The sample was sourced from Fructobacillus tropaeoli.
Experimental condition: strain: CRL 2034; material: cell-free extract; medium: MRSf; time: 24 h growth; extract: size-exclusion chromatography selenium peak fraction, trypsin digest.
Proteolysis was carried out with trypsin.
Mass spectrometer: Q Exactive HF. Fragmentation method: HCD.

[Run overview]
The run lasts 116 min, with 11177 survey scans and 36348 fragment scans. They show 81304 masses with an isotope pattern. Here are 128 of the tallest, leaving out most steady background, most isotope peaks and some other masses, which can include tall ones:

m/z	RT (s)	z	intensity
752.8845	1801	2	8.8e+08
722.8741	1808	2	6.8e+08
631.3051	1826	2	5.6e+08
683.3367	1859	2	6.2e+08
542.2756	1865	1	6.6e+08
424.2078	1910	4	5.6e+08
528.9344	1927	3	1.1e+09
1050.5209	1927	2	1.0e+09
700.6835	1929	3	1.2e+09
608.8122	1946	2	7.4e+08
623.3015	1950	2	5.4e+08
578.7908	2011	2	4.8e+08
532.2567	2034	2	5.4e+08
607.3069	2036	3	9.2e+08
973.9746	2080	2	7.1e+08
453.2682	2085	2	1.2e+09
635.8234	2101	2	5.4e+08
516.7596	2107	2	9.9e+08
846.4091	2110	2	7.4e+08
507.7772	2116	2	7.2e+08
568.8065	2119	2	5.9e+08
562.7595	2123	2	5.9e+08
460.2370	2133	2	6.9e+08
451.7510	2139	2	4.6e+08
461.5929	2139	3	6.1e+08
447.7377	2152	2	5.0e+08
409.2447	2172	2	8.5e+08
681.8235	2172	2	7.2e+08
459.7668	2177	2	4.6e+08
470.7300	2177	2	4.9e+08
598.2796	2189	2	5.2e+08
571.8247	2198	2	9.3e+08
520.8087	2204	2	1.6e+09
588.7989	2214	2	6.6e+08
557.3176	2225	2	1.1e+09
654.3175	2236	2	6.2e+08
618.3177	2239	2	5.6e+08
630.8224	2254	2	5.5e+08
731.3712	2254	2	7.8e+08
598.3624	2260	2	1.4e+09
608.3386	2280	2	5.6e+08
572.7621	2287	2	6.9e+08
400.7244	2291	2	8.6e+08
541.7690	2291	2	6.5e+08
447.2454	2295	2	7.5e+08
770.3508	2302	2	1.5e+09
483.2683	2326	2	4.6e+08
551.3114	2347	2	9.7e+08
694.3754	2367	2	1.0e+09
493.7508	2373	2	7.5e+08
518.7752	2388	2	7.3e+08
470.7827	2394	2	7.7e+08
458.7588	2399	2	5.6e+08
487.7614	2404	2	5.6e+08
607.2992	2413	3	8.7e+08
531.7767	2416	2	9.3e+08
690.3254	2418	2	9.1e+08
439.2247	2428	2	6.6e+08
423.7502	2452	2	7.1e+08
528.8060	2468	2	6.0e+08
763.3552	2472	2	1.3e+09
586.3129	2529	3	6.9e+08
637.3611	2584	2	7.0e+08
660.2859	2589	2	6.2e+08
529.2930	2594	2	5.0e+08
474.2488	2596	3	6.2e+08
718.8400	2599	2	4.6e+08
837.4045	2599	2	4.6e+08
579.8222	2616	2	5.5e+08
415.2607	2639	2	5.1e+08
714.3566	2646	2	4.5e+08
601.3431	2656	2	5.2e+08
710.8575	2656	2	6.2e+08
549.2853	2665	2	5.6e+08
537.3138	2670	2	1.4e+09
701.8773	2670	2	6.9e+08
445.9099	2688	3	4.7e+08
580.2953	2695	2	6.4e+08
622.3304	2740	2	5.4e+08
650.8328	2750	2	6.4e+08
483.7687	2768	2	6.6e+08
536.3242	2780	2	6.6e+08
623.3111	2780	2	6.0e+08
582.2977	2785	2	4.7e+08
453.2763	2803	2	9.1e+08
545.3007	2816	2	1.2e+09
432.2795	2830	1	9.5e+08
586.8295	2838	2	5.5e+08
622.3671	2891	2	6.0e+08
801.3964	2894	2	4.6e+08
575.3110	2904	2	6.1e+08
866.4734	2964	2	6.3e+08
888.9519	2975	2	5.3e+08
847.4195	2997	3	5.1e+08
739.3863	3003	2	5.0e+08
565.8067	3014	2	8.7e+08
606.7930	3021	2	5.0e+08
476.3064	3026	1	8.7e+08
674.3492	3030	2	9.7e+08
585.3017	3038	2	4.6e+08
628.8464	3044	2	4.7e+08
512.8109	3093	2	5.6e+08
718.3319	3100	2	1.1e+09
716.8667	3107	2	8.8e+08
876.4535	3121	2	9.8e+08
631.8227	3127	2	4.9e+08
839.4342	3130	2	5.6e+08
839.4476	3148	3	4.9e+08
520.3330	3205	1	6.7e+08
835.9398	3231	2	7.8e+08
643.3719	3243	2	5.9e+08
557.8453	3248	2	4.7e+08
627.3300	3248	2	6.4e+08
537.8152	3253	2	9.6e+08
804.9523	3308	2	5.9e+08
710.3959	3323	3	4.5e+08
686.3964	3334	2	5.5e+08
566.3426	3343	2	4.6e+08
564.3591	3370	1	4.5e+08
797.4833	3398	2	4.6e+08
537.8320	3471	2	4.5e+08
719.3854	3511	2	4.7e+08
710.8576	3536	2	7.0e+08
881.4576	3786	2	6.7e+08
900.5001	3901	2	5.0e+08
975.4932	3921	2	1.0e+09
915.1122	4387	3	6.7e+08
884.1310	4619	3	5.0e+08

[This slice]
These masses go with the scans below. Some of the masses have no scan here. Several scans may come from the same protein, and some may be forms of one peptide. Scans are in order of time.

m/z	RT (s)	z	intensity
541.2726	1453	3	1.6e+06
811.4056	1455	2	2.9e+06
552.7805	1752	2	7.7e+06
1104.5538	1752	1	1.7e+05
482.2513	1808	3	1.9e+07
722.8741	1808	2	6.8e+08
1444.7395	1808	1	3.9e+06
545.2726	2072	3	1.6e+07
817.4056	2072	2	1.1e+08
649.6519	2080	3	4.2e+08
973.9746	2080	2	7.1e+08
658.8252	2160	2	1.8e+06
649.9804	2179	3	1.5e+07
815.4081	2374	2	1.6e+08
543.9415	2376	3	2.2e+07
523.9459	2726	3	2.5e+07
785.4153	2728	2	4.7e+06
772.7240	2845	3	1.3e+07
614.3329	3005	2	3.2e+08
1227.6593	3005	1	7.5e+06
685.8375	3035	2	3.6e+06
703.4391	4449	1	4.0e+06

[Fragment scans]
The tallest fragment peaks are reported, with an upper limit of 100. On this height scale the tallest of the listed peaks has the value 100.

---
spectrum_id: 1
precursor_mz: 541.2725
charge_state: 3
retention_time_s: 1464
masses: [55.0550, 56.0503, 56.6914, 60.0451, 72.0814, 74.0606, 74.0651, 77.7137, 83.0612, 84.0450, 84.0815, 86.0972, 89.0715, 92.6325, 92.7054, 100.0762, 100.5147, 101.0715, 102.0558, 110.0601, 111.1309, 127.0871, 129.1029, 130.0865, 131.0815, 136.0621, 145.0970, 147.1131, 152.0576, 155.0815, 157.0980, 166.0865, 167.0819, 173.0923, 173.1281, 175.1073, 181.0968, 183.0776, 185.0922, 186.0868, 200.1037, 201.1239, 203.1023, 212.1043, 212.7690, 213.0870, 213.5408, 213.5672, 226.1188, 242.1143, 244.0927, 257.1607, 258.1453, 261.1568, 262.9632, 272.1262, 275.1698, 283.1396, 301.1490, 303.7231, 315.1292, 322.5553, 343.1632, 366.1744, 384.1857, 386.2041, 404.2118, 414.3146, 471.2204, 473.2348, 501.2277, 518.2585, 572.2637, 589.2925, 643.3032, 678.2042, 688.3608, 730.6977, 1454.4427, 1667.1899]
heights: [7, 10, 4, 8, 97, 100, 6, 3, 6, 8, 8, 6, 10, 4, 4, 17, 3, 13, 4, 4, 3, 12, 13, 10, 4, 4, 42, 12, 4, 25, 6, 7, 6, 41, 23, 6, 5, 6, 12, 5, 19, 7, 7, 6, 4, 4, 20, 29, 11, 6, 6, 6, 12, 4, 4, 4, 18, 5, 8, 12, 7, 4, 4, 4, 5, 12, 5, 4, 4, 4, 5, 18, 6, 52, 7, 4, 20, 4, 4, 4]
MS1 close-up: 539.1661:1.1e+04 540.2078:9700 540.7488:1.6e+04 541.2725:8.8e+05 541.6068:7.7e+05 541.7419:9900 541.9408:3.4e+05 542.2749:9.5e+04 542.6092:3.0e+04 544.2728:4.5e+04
Peptide call: ATAQTTSATTVANEQK
Match probability: 99%
Source protein: Exopolysaccharide export protein/domain GumC/Wzc1 (GumC) (R53137_KAKDMLNK_00104, A0ABN9YNG7)
Matched peaks: 60.0451 is Imm-S | 72.0814 is Imm-V | 74.0606 is y1²⁺ | 84.0450 is Imm-E-H2O | 84.0815 is Imm-K-NH3 | 101.0715 is Imm-Q | 102.0558 is Imm-E | 129.1029 is y1-H2O | 130.0865 is y1-NH3 | 145.0970 is a2 | 147.1131 is y1 | 155.0815 is b2-H2O | 173.0923 is b2 | 173.1281 is TV-CO internal | 175.1073 is TT-CO internal | 185.0922 is TT-H2O internal | 186.0868 is AN internal | 200.1037 is AQ internal | 201.1239 is TV internal | 203.1023 is TT internal | 226.1188 is b3-H2O | 244.0927 is NE internal | 257.1607 is y2-H2O | 258.1453 is y2-NH3 | 275.1698 is y2 | 283.1396 is TAQ-H2O internal | 301.1490 is TAQ internal | 315.1292 is ANE internal | 386.2041 is y3-H2O | 404.2118 is y3 | 473.2348 is b5 | 501.2277 is y4-NH3 | 518.2585 is y4 | 572.2637 is y5-NH3 | 589.2925 is y5 | 643.3032 is b7-H2O | 688.3608 is y6

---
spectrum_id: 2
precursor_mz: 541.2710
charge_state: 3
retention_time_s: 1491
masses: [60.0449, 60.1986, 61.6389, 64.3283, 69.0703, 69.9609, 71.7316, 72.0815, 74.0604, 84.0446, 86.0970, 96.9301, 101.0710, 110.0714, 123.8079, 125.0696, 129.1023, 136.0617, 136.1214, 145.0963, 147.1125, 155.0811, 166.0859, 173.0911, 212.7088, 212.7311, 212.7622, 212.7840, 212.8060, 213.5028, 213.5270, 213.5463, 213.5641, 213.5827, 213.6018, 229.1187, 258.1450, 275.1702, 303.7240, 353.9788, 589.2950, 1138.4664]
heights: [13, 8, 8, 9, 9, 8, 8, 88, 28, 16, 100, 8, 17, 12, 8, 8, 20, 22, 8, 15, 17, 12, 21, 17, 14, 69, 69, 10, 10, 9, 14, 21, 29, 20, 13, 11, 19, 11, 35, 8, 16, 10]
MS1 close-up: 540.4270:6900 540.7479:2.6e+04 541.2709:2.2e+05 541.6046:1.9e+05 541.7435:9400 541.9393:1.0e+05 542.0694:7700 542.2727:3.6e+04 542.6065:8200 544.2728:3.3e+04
Same precursor as scan 1 and at about the same time. Recurring here: scan 1's b2, y1, y1²⁺, y2 and y5.
Peptide call: ATAQTTSATTVANEQK
Match probability: 90%
Source protein: Exopolysaccharide export protein/domain GumC/Wzc1 (GumC) (R53137_KAKDMLNK_00104, A0ABN9YNG7)
Matched peaks: 60.0449 is Imm-S | 72.0815 is Imm-V | 74.0604 is y1²⁺ | 84.0446 is Imm-E-H2O | 101.0710 is Imm-Q | 129.1023 is y1-H2O | 145.0963 is a2 | 147.1125 is y1 | 155.0811 is b2-H2O | 173.0911 is b2 | 258.1450 is y2-NH3 | 275.1702 is y2 | 589.2950 is y5

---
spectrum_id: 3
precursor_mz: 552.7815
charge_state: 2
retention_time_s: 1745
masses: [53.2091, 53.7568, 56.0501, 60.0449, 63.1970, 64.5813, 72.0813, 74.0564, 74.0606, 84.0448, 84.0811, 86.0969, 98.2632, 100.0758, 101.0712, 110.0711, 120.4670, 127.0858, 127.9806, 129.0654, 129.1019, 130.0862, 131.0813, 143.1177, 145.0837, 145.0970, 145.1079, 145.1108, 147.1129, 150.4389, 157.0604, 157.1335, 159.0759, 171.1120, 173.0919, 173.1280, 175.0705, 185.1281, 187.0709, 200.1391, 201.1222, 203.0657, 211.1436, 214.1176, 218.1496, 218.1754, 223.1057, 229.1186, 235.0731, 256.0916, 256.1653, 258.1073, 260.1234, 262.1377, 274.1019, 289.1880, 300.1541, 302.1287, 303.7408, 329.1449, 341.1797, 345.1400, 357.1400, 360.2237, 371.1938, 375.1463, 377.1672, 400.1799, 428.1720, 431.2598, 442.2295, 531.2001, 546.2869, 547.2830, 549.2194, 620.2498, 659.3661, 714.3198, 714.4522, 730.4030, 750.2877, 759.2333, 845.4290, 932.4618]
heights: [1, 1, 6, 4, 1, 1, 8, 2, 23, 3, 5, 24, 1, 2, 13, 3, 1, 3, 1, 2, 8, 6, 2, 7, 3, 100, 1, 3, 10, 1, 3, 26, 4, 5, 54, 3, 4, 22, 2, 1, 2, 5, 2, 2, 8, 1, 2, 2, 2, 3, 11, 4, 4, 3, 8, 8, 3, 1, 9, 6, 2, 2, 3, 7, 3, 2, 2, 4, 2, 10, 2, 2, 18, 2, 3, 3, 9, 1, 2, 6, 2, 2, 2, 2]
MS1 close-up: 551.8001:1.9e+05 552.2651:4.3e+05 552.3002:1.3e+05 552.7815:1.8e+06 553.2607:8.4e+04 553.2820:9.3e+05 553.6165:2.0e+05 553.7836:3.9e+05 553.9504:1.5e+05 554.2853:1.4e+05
Peptide call: TASDAIDAAAAK
Match probability: 99%
Source protein: Exopolysaccharide export protein/domain GumC/Wzc1 (GumC) (R53137_KAKDMLNK_00104, A0ABN9YNG7)
Matched peaks: 60.0449 is Imm-S | 74.0606 is a1 | 84.0811 is Imm-K-NH3 | 86.0969 is Imm-L/I | 129.1019 is y1-H2O | 130.0862 is y1-NH3 | 131.0813 is AS-CO internal | 145.0970 is a2 | 147.1129 is y1 | 157.1335 is AI-CO internal | 159.0759 is AS internal | 173.0919 is b2 | 175.0705 is SD-CO internal | 185.1281 is AI internal | 187.0709 is DA internal | 200.1391 is y2-H2O | 201.1222 is y2-NH3 | 203.0657 is SD internal | 214.1176 is AAA internal | 218.1496 is y2 | 229.1186 is ID internal | 256.0916 is ASD-H2O internal | 258.1073 is DAA internal | 260.1234 is b3 | 274.1019 is ASD internal | 289.1880 is y3 | 300.1541 is DAI internal | 329.1449 is DAAA internal | 345.1400 is ASDA internal | 357.1400 is b4-H2O | 360.2237 is y4 | 371.1938 is AIDA internal | 375.1463 is b4 | 428.1720 is b5-H2O | 431.2598 is y5 | 546.2869 is y6 | 659.3661 is y7 | 730.4030 is y8 | 845.4290 is y9 | 932.4618 is y10

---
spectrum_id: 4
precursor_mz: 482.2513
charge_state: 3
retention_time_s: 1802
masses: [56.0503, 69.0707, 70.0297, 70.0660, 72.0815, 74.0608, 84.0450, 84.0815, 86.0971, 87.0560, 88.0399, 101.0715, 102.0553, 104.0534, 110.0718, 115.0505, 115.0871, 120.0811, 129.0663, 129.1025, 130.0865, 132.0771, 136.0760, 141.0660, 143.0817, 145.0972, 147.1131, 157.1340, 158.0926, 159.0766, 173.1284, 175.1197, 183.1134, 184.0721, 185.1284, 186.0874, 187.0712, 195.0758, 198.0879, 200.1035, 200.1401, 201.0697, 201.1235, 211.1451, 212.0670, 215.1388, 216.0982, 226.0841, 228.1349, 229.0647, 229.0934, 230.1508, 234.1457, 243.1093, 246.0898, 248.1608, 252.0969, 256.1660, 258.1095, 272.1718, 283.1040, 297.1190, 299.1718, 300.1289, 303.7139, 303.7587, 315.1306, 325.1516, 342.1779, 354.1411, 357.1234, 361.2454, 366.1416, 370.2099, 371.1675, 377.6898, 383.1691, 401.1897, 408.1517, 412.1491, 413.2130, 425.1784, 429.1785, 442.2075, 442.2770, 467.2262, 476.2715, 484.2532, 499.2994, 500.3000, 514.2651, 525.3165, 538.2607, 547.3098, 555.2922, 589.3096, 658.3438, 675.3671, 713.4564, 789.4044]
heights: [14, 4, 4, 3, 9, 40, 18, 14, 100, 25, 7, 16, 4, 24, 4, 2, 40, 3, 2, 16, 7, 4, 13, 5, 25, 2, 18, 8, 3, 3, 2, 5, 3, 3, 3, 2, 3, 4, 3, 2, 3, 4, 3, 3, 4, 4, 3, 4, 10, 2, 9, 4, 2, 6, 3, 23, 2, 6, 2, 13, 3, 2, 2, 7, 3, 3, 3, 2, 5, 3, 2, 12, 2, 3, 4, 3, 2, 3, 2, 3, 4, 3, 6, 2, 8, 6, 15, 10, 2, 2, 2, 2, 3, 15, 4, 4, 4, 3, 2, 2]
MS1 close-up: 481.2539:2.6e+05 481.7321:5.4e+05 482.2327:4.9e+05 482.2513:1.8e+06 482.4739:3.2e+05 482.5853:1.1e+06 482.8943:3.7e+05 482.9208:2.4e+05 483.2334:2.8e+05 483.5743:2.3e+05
Peptide call: AAINNATNQADITK
Match probability: 99%
Source protein: Exopolysaccharide export protein/domain GumC/Wzc1 (GumC) (R53137_KAKDMLNK_00104, A0ABN9YNG7)
Matched peaks: 74.0608 is y1²⁺ | 84.0450 is Imm-Q-NH3 | 84.0815 is Imm-K-NH3 | 86.0971 is Imm-L/I | 87.0560 is Imm-N | 88.0399 is Imm-D | 101.0715 is Imm-Q | 115.0871 is a2 | 129.1025 is y1-H2O | 130.0865 is y1-NH3 | 143.0817 is b2 | 147.1131 is y1 | 157.1340 is AI-CO internal | 158.0926 is NA-CO internal | 159.0766 is AD-CO internal | 185.1284 is AI internal | 186.0874 is NA internal | 187.0712 is AD internal | 198.0879 is TN-H2O internal | 200.1035 is QA internal | 200.1401 is IN-CO internal | 215.1388 is IT internal | 216.0982 is TN internal | 228.1349 is IN internal | 229.0934 is NN internal | 230.1508 is y2-H2O | 243.1093 is NQ internal | 248.1608 is y2 | 256.1660 is b3 | 299.1718 is AIN internal | 300.1289 is NNA internal | 315.1306 is QAD internal | 342.1779 is INN internal | 361.2454 is y3 | 370.2099 is b4 | 413.2130 is AINN internal | 467.2262 is b5-NH3 | 476.2715 is y4 | 484.2532 is b5 | 538.2607 is b6-NH3 | 547.3098 is y5 | 555.2922 is b6 | 658.3438 is y6-NH3 | 675.3671 is y6 | 789.4044 is y7

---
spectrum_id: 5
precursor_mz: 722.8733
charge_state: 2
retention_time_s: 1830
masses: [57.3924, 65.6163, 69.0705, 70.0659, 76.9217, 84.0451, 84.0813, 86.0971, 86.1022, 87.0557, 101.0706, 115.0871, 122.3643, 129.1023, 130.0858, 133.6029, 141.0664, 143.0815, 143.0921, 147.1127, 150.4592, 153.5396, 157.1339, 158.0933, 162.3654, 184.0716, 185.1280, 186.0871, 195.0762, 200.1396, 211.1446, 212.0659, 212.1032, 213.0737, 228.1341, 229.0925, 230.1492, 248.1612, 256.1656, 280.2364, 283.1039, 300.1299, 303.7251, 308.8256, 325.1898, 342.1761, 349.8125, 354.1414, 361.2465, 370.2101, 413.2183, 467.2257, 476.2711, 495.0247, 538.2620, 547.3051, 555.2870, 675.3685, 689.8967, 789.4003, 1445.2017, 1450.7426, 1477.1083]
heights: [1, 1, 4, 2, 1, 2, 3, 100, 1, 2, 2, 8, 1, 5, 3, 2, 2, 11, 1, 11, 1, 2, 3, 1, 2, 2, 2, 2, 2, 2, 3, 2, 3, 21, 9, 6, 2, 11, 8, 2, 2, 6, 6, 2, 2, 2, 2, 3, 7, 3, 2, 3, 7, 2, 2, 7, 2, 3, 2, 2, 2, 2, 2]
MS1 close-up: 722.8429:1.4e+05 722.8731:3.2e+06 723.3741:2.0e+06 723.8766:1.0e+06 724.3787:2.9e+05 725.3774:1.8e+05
The same neutral mass as scan 4, in a different charge state and at about the same time. Recurring here: scan 4's b6, y1, y2, y3, y4, y5, y6 and y7.
Peptide call: AAINNATNQADITK
Match probability: 99%
Source protein: Exopolysaccharide export protein/domain GumC/Wzc1 (GumC) (R53137_KAKDMLNK_00104, A0ABN9YNG7)
Matched peaks: 84.0451 is Imm-Q-NH3 | 84.0813 is Imm-K-NH3 | 86.0971 is Imm-L/I | 87.0557 is Imm-N | 101.0706 is Imm-Q | 115.0871 is a2 | 129.1023 is y1-H2O | 130.0858 is y1-NH3 | 143.0815 is b2 | 147.1127 is y1 | 157.1339 is AI-CO internal | 158.0933 is NA-CO internal | 185.1280 is AI internal | 186.0871 is NA internal | 200.1396 is IN-CO internal | 228.1341 is IN internal | 229.0925 is NN internal | 230.1492 is y2-H2O | 248.1612 is y2 | 256.1656 is b3 | 300.1299 is NNA internal | 342.1761 is INN internal | 361.2465 is y3 | 370.2101 is b4 | 467.2257 is b5-NH3 | 476.2711 is y4 | 538.2620 is y10²⁺ | 547.3051 is y5 | 555.2870 is b6 | 675.3685 is y6 | 789.4003 is y7

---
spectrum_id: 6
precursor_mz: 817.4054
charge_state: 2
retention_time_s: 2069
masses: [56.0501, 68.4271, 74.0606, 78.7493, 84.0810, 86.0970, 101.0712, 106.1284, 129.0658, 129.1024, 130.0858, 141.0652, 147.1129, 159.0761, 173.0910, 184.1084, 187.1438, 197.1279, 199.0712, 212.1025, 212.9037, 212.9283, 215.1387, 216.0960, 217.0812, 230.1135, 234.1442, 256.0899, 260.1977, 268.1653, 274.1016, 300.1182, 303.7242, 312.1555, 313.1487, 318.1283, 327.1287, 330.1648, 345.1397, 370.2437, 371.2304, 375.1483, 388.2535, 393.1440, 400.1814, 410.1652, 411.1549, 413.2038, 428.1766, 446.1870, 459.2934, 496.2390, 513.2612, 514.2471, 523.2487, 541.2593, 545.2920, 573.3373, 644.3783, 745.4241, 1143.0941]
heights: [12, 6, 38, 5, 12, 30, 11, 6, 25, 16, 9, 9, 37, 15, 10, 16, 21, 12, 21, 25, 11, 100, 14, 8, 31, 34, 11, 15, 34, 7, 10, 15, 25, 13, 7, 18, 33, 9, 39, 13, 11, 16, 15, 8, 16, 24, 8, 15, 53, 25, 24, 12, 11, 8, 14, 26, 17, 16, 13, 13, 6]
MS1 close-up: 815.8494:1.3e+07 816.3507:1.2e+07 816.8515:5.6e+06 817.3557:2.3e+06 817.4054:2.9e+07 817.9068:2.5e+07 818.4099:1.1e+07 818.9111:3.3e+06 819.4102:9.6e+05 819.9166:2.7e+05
Peptide call: AGTDTLNTDTANAQLK
Match probability: 99%
Source protein: Exopolysaccharide export protein/domain GumC/Wzc1 (GumC) (R53137_KAKDMLNK_00104, A0ABN9YNG7)
Matched peaks: 74.0606 is Imm-T | 84.0810 is Imm-K-NH3 | 86.0970 is Imm-L/I | 101.0712 is a2 | 129.0658 is b2 | 129.1024 is y1-H2O | 130.0858 is y1-NH3 | 141.0652 is GT-H2O internal | 147.1129 is y1 | 159.0761 is GT internal | 173.0910 is TA internal | 187.1438 is TL-CO internal | 197.1279 is TL-H2O internal | 199.0712 is TD-H2O internal | 212.1025 is b3-H2O | 215.1387 is TL internal | 216.0960 is NT internal | 217.0812 is TD internal | 230.1135 is b3 | 260.1977 is y2 | 274.1016 is GTD internal | 300.1182 is TDT-H2O internal | 312.1555 is DTL-H2O internal | 318.1283 is TDT internal | 327.1287 is b4-H2O | 330.1648 is DTL internal | 345.1397 is b4 | 370.2437 is y3-H2O | 371.2304 is y3-NH3 | 375.1483 is GTDT internal | 388.2535 is y3 | 428.1766 is b5-H2O | 446.1870 is b5 | 459.2934 is y4 | 541.2593 is b6-H2O | 573.3373 is y5 | 644.3783 is y6 | 745.4241 is y7

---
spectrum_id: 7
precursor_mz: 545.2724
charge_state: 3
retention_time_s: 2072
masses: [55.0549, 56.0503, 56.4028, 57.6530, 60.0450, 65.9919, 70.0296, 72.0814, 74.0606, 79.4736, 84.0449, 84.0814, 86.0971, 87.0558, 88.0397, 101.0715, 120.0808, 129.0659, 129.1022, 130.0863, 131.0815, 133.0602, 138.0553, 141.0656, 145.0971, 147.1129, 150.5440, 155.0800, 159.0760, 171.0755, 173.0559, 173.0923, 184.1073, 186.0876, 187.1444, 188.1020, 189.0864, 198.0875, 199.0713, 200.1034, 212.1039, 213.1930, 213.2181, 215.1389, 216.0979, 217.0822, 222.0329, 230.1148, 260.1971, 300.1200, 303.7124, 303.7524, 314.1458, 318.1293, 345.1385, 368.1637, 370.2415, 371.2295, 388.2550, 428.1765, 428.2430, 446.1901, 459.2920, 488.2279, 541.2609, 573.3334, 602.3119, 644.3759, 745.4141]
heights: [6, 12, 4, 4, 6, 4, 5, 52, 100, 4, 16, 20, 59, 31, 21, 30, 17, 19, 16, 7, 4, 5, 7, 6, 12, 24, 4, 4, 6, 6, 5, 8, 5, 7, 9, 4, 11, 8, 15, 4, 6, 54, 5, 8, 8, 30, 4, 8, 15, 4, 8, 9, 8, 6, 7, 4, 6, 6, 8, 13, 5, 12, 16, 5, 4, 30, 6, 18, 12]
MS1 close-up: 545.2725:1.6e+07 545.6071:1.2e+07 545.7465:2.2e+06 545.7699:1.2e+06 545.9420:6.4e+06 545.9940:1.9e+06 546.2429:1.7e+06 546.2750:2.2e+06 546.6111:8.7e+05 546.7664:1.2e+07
The same neutral mass as scan 6, in a different charge state and at about the same time. The peaks in common include that scan's b5, y1, y2, y3, y4, y5, y6 and y7.
Peptide call: AGTDTLNTDTANAQLK
Match probability: 99%
Source protein: Exopolysaccharide export protein/domain GumC/Wzc1 (GumC) (R53137_KAKDMLNK_00104, A0ABN9YNG7)
Matched peaks: 74.0606 is y1²⁺ | 84.0449 is Imm-Q-NH3 | 84.0814 is Imm-K-NH3 | 86.0971 is Imm-L/I | 87.0558 is Imm-N | 88.0397 is Imm-D | 101.0715 is a2 | 129.0659 is b2 | 129.1022 is y1-H2O | 130.0863 is y1-NH3 | 131.0815 is GT-CO internal | 141.0656 is GT-H2O internal | 145.0971 is TA-CO internal | 147.1129 is y1 | 155.0800 is TA-H2O internal | 159.0760 is GT internal | 173.0923 is TA internal | 186.0876 is AN internal | 187.1444 is TL-CO internal | 188.1020 is NT-CO internal | 189.0864 is TD-CO internal | 198.0875 is NT-H2O internal | 199.0713 is TD-H2O internal | 200.1034 is AQ internal | 212.1039 is b3-H2O | 215.1389 is TL internal | 216.0979 is NT internal | 217.0822 is TD internal | 230.1148 is b3 | 260.1971 is y2 | 300.1200 is TDT-H2O internal | 314.1458 is NAQ internal | 318.1293 is TDT internal | 345.1385 is b4 | 371.2295 is y3-NH3 | 388.2550 is y3 | 428.1765 is b5-H2O | 446.1901 is b5 | 459.2920 is y4 | 541.2609 is b6-H2O | 573.3334 is y5 | 644.3759 is y6 | 745.4141 is y7

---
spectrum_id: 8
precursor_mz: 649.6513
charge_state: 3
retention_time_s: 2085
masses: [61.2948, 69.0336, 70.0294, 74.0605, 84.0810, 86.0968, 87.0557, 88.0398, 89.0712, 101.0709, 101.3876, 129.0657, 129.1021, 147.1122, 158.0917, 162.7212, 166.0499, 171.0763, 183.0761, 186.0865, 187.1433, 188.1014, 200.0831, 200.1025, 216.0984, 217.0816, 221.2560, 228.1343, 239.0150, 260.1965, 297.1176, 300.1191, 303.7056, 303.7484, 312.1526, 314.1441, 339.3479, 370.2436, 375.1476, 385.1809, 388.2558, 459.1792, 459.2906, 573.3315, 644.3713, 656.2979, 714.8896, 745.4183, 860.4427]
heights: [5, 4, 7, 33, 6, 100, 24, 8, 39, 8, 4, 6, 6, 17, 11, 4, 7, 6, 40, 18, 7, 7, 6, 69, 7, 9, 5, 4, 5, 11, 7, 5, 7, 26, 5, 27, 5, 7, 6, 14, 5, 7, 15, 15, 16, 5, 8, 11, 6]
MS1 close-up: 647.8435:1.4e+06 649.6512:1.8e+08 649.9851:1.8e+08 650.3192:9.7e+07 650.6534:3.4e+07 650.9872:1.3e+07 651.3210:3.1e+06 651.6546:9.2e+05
Relative to scan 6, this peptide measures about 313.14 Da heavier. The peaks in common include that scan's y1, y2, y3, y4, y5, y6 and y7.
Peptide call: AQNAGTDTLNTDTANAQLK
Match probability: 99%
Source protein: Exopolysaccharide export protein/domain GumC/Wzc1 (GumC) (R53137_KAKDMLNK_00104, A0ABN9YNG7)
Matched peaks: 74.0605 is y1²⁺ | 84.0810 is Imm-K-NH3 | 86.0968 is Imm-L/I | 87.0557 is Imm-N | 88.0398 is Imm-D | 101.0709 is Imm-Q | 129.0657 is AG internal | 129.1021 is y1-H2O | 147.1122 is y1 | 158.0917 is NA-CO internal | 183.0761 is b2-NH3 | 186.0865 is NA internal | 188.1014 is NT-CO internal | 200.1025 is b2 | 216.0984 is NT internal | 217.0816 is TD internal | 228.1343 is LN internal | 260.1965 is y2 | 297.1176 is b3-NH3 | 314.1441 is b3 | 370.2436 is y3-H2O | 375.1476 is GTDT internal | 385.1809 is b4 | 388.2558 is y3 | 459.2906 is y4 | 573.3315 is y5 | 644.3713 is y6 | 745.4183 is y7 | 860.4427 is y8

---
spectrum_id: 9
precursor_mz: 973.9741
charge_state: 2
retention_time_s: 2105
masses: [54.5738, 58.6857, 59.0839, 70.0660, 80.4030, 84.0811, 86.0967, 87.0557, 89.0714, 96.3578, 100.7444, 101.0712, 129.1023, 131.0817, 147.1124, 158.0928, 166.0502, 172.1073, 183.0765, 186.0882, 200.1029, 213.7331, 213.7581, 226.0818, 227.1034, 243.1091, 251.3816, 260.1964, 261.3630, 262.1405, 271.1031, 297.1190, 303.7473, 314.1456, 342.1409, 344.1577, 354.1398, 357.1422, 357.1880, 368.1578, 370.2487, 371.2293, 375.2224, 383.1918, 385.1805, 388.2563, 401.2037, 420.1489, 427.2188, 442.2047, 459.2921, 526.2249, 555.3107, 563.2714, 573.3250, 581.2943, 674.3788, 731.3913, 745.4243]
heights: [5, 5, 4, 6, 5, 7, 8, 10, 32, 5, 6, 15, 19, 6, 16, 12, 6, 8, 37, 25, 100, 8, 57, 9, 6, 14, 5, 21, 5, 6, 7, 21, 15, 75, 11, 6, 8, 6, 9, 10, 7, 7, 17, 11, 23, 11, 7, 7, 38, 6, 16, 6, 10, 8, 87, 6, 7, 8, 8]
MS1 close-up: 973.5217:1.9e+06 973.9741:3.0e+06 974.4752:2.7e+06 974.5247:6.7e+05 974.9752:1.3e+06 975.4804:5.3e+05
The same neutral mass as scan 8, at another charge and at about the same time. Shared peaks include that scan's b2, b3, b4, y1, y2, y3, y4 and y7.
Peptide call: AQNAGTDTLNTDTANAQLK
Match probability: 99%
Source protein: Exopolysaccharide export protein/domain GumC/Wzc1 (GumC) (R53137_KAKDMLNK_00104, A0ABN9YNG7)
Matched peaks: 84.0811 is Imm-K-NH3 | 86.0967 is Imm-L/I | 87.0557 is Imm-N | 101.0712 is Imm-Q | 129.1023 is y1-H2O | 147.1124 is y1 | 158.0928 is NA-CO internal | 172.1073 is a2 | 183.0765 is b2-NH3 | 186.0882 is NA internal | 200.1029 is b2 | 243.1091 is QN internal | 260.1964 is y2 | 297.1190 is b3-NH3 | 314.1456 is b3 | 344.1577 is NAGT internal | 357.1880 is a4 | 368.1578 is b4-NH3 | 371.2293 is y3-NH3 | 385.1805 is b4 | 388.2563 is y3 | 442.2047 is b5 | 459.2921 is y4 | 526.2249 is b6-NH3 | 745.4243 is y7

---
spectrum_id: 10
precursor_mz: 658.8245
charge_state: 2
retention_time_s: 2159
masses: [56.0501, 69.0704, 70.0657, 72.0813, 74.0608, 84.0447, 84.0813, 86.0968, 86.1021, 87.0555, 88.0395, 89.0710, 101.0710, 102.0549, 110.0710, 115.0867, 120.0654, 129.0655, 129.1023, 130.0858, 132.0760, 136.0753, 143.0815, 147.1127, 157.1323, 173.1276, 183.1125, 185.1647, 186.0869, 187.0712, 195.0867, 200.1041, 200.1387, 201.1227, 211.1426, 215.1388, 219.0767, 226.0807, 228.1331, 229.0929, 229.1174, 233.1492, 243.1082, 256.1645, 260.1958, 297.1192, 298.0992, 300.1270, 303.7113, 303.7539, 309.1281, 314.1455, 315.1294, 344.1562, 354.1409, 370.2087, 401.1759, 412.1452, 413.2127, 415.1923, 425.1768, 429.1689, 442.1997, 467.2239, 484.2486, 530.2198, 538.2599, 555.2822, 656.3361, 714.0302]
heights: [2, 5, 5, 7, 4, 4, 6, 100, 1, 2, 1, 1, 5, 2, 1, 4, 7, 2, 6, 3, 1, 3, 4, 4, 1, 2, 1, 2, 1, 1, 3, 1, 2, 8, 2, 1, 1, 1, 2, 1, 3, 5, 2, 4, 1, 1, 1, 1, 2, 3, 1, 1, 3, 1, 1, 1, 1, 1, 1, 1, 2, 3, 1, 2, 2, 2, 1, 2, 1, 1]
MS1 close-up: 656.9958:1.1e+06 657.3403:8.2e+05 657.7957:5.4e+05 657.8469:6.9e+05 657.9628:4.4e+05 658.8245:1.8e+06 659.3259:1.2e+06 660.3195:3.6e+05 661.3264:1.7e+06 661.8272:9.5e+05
Against scan 5, this peptide measures about 128.10 Da lighter. Shared peaks include that scan's b2, b3, b4 and b6. Shifted by that mass: that scan's y2 to 120.0654 (y1 here), y3 to 233.1492 (y2 here).
Peptide call: AAINNATNQADIT
Match probability: 99%
Source protein: Exopolysaccharide export protein/domain GumC/Wzc1 (GumC) (R53137_KAKDMLNK_00104, A0ABN9YNG7)
Matched peaks: 74.0608 is Imm-T | 84.0447 is Imm-Q-NH3 | 86.0968 is Imm-L/I | 87.0555 is Imm-N | 88.0395 is Imm-D | 101.0710 is Imm-Q | 102.0549 is y1-H2O | 115.0867 is a2 | 120.0654 is y1 | 143.0815 is b2 | 186.0869 is NA internal | 187.0712 is AD internal | 200.1041 is QA internal | 200.1387 is IN-CO internal | 201.1227 is DI-CO internal | 215.1388 is y2-H2O | 228.1331 is IN internal | 229.0929 is NN internal | 229.1174 is DI internal | 233.1492 is y2 | 243.1082 is NQ internal | 256.1645 is b3 | 300.1270 is NNA internal | 314.1455 is NQA internal | 315.1294 is QAD internal | 344.1562 is TNQ internal | 370.2087 is b4 | 401.1759 is NNAT internal | 413.2127 is AINN internal | 415.1923 is ATNQ internal | 429.1689 is NQAD internal | 467.2239 is b5-NH3 | 484.2486 is b5 | 538.2599 is b6-NH3 | 555.2822 is b6 | 656.3361 is b7

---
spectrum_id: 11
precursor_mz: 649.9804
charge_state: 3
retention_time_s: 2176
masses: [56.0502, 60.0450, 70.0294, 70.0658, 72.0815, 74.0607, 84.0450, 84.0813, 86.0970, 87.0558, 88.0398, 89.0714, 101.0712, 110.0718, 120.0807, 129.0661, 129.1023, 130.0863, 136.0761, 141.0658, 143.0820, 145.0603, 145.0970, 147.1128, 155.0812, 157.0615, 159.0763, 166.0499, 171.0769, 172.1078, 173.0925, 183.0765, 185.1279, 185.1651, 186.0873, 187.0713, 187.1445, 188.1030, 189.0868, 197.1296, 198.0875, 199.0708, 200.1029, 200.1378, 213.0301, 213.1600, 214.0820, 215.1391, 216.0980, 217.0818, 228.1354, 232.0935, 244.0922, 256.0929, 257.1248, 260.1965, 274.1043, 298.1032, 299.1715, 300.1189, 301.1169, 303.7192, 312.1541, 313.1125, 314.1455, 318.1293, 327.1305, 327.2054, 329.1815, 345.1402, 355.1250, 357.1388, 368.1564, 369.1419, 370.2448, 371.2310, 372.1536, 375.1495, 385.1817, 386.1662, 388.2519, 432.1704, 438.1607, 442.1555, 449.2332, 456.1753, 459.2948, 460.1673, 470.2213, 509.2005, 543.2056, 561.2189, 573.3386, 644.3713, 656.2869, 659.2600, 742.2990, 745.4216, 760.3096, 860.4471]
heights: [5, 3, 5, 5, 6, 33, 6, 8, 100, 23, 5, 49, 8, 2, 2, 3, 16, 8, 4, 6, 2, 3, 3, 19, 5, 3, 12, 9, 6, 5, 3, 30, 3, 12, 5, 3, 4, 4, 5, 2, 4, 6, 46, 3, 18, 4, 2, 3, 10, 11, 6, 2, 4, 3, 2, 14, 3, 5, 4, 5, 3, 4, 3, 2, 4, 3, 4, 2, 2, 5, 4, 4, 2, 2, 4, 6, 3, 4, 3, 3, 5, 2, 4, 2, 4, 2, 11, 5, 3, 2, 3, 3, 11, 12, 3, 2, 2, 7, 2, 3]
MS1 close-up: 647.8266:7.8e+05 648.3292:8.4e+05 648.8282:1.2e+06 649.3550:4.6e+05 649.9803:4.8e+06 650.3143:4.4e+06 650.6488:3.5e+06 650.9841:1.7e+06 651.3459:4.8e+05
Relative to scan 9, this peptide measures about 0.99 Da heavier. Recurring here: that scan's b2, y1, y2, y3, y4 and y7. Moved by the same mass: scan 9's b4 to 386.1662.
Peptide call: AQN(deam)AGTDTLNTDTANAQLK
Match probability: 80%
Source protein: Exopolysaccharide export protein/domain GumC/Wzc1 (GumC) (R53137_KAKDMLNK_00104, A0ABN9YNG7), if the peptide is right
Matched peaks: 74.0607 is y1²⁺ | 84.0450 is Imm-Q-NH3 | 84.0813 is Imm-K-NH3 | 86.0970 is Imm-L/I | 87.0558 is Imm-N | 88.0398 is Imm-D | 101.0712 is Imm-Q | 129.0661 is AG internal | 129.1023 is y1-H2O | 130.0863 is y1-NH3 | 141.0658 is GT-H2O internal | 145.0970 is TA-CO internal | 147.1128 is y1 | 155.0812 is TA-H2O internal | 159.0763 is GT internal | 172.1078 is a2 | 173.0925 is TA internal | 183.0765 is b2-NH3 | 186.0873 is AN internal | 187.0713 is N(deam)A internal | 187.1445 is TL-CO internal | 188.1030 is NT-CO internal | 189.0868 is TD-CO internal | 197.1296 is TL-H2O internal | 198.0875 is NT-H2O internal | 199.0708 is TD-H2O internal | 200.1029 is b2 | 200.1378 is LN-CO internal | 215.1391 is TL internal | 216.0980 is NT internal | 217.0818 is TD internal | 228.1354 is LN internal | 244.0922 is QN(deam) internal | 256.0929 is GTD-H2O internal | 257.1248 is ANA internal | 260.1965 is y2 | 274.1043 is GTD internal | 298.1032 is b3-NH3 | 300.1189 is TDT-H2O internal | 314.1455 is NAQ internal | 318.1293 is TDT internal | 329.1815 is TLN internal | 345.1402 is N(deam)AGT internal | 368.1564 is b4-H2O | 369.1419 is b4-NH3 | 370.2448 is y3-H2O | 371.2310 is y3-NH3 | 372.1536 is QN(deam)AG internal | 375.1495 is GTDT internal | 385.1817 is ANAQ internal | 386.1662 is b4 | 388.2519 is y3 | 432.1704 is NTDT internal | 459.2948 is y4 | 573.3386 is y5 | 644.3713 is y6 | 659.2600 is b7 | 742.2990 is b8-H2O | 745.4216 is y7 | 760.3096 is b8 | 860.4471 is y8

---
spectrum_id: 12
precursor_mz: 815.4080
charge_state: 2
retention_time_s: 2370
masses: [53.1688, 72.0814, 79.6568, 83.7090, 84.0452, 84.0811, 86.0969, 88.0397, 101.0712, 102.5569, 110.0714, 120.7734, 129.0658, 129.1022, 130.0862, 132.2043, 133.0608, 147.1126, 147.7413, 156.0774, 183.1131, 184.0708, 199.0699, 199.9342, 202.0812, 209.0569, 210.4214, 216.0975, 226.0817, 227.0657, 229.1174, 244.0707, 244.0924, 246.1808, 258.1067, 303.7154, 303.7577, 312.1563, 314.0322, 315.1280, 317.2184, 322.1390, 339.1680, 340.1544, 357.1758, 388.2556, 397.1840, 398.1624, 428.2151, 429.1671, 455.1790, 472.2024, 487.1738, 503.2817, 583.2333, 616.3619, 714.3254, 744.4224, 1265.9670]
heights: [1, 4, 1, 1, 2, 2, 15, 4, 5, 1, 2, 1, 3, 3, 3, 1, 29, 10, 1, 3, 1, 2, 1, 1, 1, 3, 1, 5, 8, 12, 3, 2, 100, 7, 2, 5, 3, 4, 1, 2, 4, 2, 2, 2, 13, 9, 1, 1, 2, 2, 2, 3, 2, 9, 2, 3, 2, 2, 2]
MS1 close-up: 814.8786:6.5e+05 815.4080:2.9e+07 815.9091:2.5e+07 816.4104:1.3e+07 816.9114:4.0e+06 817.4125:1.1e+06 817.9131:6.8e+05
Peptide call: DQIDQANTQIDAAVK
Match probability: 99%
Source protein: Exopolysaccharide export protein/domain GumC/Wzc1 (GumC) (R53137_KAKDMLNK_00104, A0ABN9YNG7)
Matched peaks: 72.0814 is Imm-V | 84.0452 is Imm-Q-NH3 | 84.0811 is Imm-K-NH3 | 86.0969 is Imm-L/I | 88.0397 is a1 | 101.0712 is Imm-Q | 129.1022 is y1-H2O | 130.0862 is y1-NH3 | 147.1126 is y1 | 216.0975 is a2 | 226.0817 is b2-H2O | 227.0657 is b2-NH3 | 229.1174 is ID internal | 244.0924 is b2 | 246.1808 is y2 | 258.1067 is DAA internal | 315.1280 is DQA internal | 317.2184 is y3 | 339.1680 is b3-H2O | 357.1758 is b3 | 388.2556 is y4 | 428.2151 is IDQA internal | 455.1790 is b4-NH3 | 472.2024 is b4 | 503.2817 is y5 | 583.2333 is b5-NH3 | 616.3619 is y6 | 744.4224 is y7

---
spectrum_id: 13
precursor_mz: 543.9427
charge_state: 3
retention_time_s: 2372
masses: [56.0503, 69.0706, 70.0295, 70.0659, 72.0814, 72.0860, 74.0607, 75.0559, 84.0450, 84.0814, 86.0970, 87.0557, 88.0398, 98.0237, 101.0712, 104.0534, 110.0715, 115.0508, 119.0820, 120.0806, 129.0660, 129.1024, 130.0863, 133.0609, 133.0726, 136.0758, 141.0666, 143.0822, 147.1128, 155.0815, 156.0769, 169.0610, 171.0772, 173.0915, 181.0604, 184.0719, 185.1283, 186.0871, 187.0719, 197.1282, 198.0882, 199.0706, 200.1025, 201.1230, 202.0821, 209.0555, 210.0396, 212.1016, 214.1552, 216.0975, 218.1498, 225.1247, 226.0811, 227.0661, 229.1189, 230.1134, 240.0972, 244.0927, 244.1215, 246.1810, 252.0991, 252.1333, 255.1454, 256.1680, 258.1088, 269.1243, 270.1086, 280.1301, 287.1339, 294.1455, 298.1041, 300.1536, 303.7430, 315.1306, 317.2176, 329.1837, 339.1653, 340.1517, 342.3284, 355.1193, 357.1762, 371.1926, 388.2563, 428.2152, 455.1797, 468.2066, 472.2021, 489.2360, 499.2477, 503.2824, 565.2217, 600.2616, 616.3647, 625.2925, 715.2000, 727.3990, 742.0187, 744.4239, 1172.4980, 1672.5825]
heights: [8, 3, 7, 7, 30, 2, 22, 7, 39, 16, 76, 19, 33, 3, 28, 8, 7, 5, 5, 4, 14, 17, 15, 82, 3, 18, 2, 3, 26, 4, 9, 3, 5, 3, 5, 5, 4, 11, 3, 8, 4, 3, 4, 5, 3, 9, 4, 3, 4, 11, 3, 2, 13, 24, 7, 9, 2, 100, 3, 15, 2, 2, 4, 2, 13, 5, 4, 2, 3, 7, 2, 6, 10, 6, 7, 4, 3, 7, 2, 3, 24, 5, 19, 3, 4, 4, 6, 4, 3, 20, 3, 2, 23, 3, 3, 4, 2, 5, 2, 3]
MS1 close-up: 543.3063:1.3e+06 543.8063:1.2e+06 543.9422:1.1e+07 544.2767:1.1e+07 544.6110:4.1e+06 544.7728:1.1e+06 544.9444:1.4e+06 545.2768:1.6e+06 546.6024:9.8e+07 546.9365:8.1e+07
The same neutral mass as scan 12, at another charge and at about the same time. Recurring here: scan 12's b4, y1, y2, y3, y4, y5, y6 and y7.
Peptide call: DQIDQANTQIDAAVK
Match probability: 99%
Source protein: Exopolysaccharide export protein/domain GumC/Wzc1 (GumC) (R53137_KAKDMLNK_00104, A0ABN9YNG7)
Matched peaks: 72.0814 is Imm-V | 74.0607 is y1²⁺ | 84.0450 is Imm-Q-NH3 | 84.0814 is Imm-K-NH3 | 86.0970 is Imm-L/I | 87.0557 is Imm-N | 88.0398 is a1 | 101.0712 is Imm-Q | 129.1024 is y1-H2O | 130.0863 is y1-NH3 | 143.0822 is AA internal | 147.1128 is y1 | 186.0871 is AN internal | 187.0719 is DA internal | 200.1025 is QA internal | 201.1230 is ID-CO internal | 212.1016 is TQ-H2O internal | 216.0975 is a2 | 226.0811 is b2-H2O | 227.0661 is b2-NH3 | 229.1189 is ID internal | 230.1134 is TQ internal | 244.0927 is b2 | 246.1810 is y2 | 258.1088 is DAA internal | 269.1243 is ANT-H2O internal | 287.1339 is ANT internal | 300.1536 is IDA internal | 315.1306 is DQA internal | 317.2176 is y3 | 329.1837 is a3 | 339.1653 is b3-H2O | 340.1517 is b3-NH3 | 357.1762 is b3 | 371.1926 is IDAA internal | 388.2563 is y4 | 428.2152 is IDQA internal | 455.1797 is b4-NH3 | 472.2021 is b4 | 503.2824 is y5 | 600.2616 is b5 | 616.3647 is y6 | 727.3990 is y7-NH3 | 744.4239 is y7

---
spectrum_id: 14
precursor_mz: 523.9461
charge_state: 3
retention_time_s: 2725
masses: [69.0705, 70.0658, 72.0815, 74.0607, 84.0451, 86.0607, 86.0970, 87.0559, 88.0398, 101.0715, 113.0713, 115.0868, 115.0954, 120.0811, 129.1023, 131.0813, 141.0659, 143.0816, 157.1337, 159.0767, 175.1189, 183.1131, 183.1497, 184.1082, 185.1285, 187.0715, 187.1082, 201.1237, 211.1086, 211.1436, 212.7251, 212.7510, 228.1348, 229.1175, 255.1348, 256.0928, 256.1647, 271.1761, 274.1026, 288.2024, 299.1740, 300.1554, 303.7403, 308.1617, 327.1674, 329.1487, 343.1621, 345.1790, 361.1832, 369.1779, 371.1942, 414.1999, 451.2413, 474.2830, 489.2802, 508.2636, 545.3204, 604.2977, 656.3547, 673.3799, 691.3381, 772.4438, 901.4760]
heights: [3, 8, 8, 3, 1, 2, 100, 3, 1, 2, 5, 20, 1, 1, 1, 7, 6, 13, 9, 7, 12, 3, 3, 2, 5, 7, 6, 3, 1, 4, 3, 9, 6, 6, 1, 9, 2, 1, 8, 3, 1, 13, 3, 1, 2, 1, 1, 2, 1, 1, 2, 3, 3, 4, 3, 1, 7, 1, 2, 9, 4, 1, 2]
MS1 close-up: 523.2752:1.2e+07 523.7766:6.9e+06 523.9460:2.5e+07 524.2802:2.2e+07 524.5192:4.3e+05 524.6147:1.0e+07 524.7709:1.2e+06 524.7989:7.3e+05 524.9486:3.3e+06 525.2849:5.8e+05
Peptide call: AAIDALNPLSDKADR
Match probability: 99%
Source protein: Exopolysaccharide export protein/domain GumC/Wzc1 (GumC) (R53137_KAKDMLNK_00104, A0ABN9YNG7)
Matched peaks: 70.0658 is Imm-P | 86.0970 is Imm-L/I | 87.0559 is Imm-N | 88.0398 is Imm-D | 115.0868 is a2 | 143.0816 is b2 | 157.1337 is AI-CO internal | 175.1189 is y1 | 183.1131 is LS-H2O internal | 183.1497 is PL-CO internal | 185.1285 is AI internal | 187.0715 is DA internal | 201.1237 is LS internal | 211.1436 is PL internal | 228.1348 is LN internal | 229.1175 is ID internal | 256.1647 is b3 | 299.1740 is ALN internal | 300.1554 is AID internal | 361.1832 is y3 | 371.1942 is b4 | 414.1999 is DALN internal | 451.2413 is y8²⁺ | 489.2802 is y4 | 508.2636 is y9²⁺ | 691.3381 is y6 | 901.4760 is y8
Looks chimeric with: GTDVQAWIR (2+), giving 159.0767 is b2 | 274.1026 is b3 | 288.2024 is y2 | 474.2830 is y3 | 545.3204 is y4 | 673.3799 is y5 | 772.4438 is y6

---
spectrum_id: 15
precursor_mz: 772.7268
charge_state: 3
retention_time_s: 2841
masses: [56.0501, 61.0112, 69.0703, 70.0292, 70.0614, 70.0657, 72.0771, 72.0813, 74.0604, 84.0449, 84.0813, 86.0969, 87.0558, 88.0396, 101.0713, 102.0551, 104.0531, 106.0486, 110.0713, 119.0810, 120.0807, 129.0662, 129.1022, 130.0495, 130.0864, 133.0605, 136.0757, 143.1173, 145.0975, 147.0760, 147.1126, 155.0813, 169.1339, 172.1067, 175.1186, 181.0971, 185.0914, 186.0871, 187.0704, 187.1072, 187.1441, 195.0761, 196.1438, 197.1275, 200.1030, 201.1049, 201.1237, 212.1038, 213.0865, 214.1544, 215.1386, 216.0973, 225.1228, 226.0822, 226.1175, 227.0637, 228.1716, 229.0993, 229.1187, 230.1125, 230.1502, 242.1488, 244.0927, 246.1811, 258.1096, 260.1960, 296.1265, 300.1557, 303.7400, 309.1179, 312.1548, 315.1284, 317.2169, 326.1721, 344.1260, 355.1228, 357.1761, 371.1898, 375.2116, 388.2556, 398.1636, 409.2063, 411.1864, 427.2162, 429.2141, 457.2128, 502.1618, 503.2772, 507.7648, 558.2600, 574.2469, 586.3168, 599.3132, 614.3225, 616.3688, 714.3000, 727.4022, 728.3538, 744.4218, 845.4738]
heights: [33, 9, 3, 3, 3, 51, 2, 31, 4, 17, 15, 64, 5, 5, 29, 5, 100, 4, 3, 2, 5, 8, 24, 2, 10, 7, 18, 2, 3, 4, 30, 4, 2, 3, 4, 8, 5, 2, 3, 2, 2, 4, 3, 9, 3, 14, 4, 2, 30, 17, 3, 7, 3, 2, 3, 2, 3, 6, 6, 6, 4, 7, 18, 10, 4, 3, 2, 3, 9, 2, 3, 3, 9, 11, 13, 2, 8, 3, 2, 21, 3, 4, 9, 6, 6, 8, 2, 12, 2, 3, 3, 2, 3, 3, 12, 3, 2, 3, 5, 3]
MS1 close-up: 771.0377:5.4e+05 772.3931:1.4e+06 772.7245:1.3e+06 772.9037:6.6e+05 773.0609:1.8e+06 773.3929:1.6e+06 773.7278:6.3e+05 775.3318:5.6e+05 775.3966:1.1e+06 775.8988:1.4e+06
Peptide call: MPDLTKDQIDQANTQIDAAVK at M+1
Match probability: 98%
Source protein: Exopolysaccharide export protein/domain GumC/Wzc1 (GumC) (R53137_KAKDMLNK_00104, A0ABN9YNG7)
Matched peaks: 70.0657 is Imm-P | 72.0813 is Imm-V | 74.0604 is y1²⁺ | 84.0449 is Imm-Q-NH3 | 84.0813 is Imm-K-NH3 | 86.0969 is Imm-L/I | 87.0558 is Imm-N | 88.0396 is Imm-D | 101.0713 is Imm-Q | 104.0531 is Imm-M | 129.1022 is y1-H2O | 130.0864 is y1-NH3 | 147.1126 is y1 | 172.1067 is QA-CO internal | 185.0914 is PD-CO internal | 186.0871 is AN internal | 187.0704 is DA internal | 187.1441 is LT-CO internal | 197.1275 is LT-H2O internal | 200.1030 is QA internal | 201.1049 is a2 | 201.1237 is DL-CO internal | 212.1038 is TQ-H2O internal | 213.0865 is PD internal | 214.1544 is QI-CO internal | 215.1386 is LT internal | 216.0973 is NT internal | 228.1716 is y2-H2O | 229.0993 is b2 | 229.1187 is DL internal | 230.1125 is TQ internal | 230.1502 is TK internal | 242.1488 is QI internal | 244.0927 is DQ internal | 246.1811 is y2 | 258.1096 is DAA internal | 300.1557 is IDA internal | 315.1284 is DQA internal | 317.2169 is y3 | 326.1721 is PDL internal | 344.1260 is b3 | 357.1761 is DQI internal | 371.1898 is IDAA internal | 388.2556 is y4 | 427.2162 is PDLT internal | 429.2141 is a4 | 457.2128 is b4 | 503.2772 is y5 | 558.2600 is b5 | 616.3688 is y6 | 727.4022 is y7-NH3 | 744.4218 is y7 | 845.4738 is y8

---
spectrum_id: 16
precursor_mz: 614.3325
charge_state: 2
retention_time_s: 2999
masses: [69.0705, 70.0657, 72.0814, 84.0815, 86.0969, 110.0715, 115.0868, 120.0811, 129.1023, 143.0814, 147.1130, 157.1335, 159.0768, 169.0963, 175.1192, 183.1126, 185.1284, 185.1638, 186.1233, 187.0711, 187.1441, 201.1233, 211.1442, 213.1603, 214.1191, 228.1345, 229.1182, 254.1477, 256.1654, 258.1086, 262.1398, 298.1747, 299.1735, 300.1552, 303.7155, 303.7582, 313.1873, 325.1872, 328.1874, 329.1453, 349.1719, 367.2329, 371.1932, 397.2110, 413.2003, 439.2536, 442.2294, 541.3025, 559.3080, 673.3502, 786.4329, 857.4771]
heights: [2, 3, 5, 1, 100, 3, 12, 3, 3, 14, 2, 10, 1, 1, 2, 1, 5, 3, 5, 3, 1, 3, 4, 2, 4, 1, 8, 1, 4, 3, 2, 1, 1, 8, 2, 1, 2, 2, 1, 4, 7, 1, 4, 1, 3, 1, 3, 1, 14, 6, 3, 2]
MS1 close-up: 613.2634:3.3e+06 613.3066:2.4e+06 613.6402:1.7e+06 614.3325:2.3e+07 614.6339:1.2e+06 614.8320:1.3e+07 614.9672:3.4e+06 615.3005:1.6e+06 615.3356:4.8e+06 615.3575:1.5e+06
Compared with scan 14, this peptide measures about 342.17 Da lighter. Shared peaks include scan 14's b2, b3 and b4. Moved by the same mass: scan 14's y4 to 147.1130 (y1 here), y6 to 349.1719 (y3 here), y8 to 559.3080 (y5 here).
Peptide call: AAIDALNPLSDK
Match probability: 99%
Source protein: Exopolysaccharide export protein/domain GumC/Wzc1 (GumC) (R53137_KAKDMLNK_00104, A0ABN9YNG7)
Matched peaks: 70.0657 is Imm-P | 84.0815 is Imm-K-NH3 | 86.0969 is Imm-L/I | 115.0868 is a2 | 129.1023 is y1-H2O | 143.0814 is b2 | 147.1130 is y1 | 157.1335 is AI-CO internal | 159.0768 is DA-CO internal | 183.1126 is LS-H2O internal | 185.1284 is AI internal | 187.0711 is DA internal | 201.1233 is LS internal | 211.1442 is PL internal | 228.1345 is LN internal | 229.1182 is ID internal | 256.1654 is b3 | 262.1398 is y2 | 298.1747 is PLS internal | 299.1735 is ALN internal | 300.1552 is AID internal | 325.1872 is LNP internal | 349.1719 is y3 | 371.1932 is b4 | 413.2003 is PLSD internal | 442.2294 is b5 | 541.3025 is y5-H2O | 559.3080 is y5 | 673.3502 is y6 | 786.4329 is y7 | 857.4771 is y8

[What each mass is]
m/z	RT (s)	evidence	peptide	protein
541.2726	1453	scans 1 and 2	ATAQTTSATTVANEQK	Exopolysaccharide export protein/domain GumC/Wzc1 (GumC) (A0ABN9YNG7)
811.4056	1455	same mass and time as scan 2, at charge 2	ATAQTTSATTVANEQK	Exopolysaccharide export protein/domain GumC/Wzc1 (GumC) (A0ABN9YNG7)
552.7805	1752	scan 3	TASDAIDAAAAK	Exopolysaccharide export protein/domain GumC/Wzc1 (GumC) (A0ABN9YNG7)
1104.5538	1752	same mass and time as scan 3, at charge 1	TASDAIDAAAAK	Exopolysaccharide export protein/domain GumC/Wzc1 (GumC) (A0ABN9YNG7)
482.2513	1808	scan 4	AAINNATNQADITK	Exopolysaccharide export protein/domain GumC/Wzc1 (GumC) (A0ABN9YNG7)
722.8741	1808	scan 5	AAINNATNQADITK	Exopolysaccharide export protein/domain GumC/Wzc1 (GumC) (A0ABN9YNG7)
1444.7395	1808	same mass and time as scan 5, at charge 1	AAINNATNQADITK	Exopolysaccharide export protein/domain GumC/Wzc1 (GumC) (A0ABN9YNG7)
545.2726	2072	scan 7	AGTDTLNTDTANAQLK	Exopolysaccharide export protein/domain GumC/Wzc1 (GumC) (A0ABN9YNG7)
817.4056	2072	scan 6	AGTDTLNTDTANAQLK	Exopolysaccharide export protein/domain GumC/Wzc1 (GumC) (A0ABN9YNG7)
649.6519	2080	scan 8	AQNAGTDTLNTDTANAQLK	Exopolysaccharide export protein/domain GumC/Wzc1 (GumC) (A0ABN9YNG7)
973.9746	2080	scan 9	AQNAGTDTLNTDTANAQLK	Exopolysaccharide export protein/domain GumC/Wzc1 (GumC) (A0ABN9YNG7)
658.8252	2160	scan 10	AAINNATNQADIT	Exopolysaccharide export protein/domain GumC/Wzc1 (GumC) (A0ABN9YNG7)
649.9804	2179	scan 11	AQN(deam)AGTDTLNTDTANAQLK (uncertain)	Exopolysaccharide export protein/domain GumC/Wzc1 (GumC) (A0ABN9YNG7), if the peptide is right
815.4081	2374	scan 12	DQIDQANTQIDAAVK	Exopolysaccharide export protein/domain GumC/Wzc1 (GumC) (A0ABN9YNG7)
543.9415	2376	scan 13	DQIDQANTQIDAAVK	Exopolysaccharide export protein/domain GumC/Wzc1 (GumC) (A0ABN9YNG7)
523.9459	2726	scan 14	AAIDALNPLSDKADR	Exopolysaccharide export protein/domain GumC/Wzc1 (GumC) (A0ABN9YNG7)
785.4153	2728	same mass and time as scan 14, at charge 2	AAIDALNPLSDKADR	Exopolysaccharide export protein/domain GumC/Wzc1 (GumC) (A0ABN9YNG7)
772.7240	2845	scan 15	MPDLTKDQIDQANTQIDAAVK at M+1	Exopolysaccharide export protein/domain GumC/Wzc1 (GumC) (A0ABN9YNG7)
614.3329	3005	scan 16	AAIDALNPLSDK	Exopolysaccharide export protein/domain GumC/Wzc1 (GumC) (A0ABN9YNG7)
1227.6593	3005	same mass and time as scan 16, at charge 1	AAIDALNPLSDK	Exopolysaccharide export protein/domain GumC/Wzc1 (GumC) (A0ABN9YNG7)
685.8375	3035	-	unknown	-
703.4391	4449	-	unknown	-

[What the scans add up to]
- Scans 1, 2, 3, 4, 5, 6, 7, 8, 9, 10, 12, 13, 14, 15 and 16: 10 peptides of Exopolysaccharide export protein/domain GumC/Wzc1 (GumC) (R53137_KAKDMLNK_00104, A0ABN9YNG7). These scans cover residues 2690-2717, 2720-2734, 2747-2779 and 2803-2823 of its 5165 residues. Scan 11 may belong here too.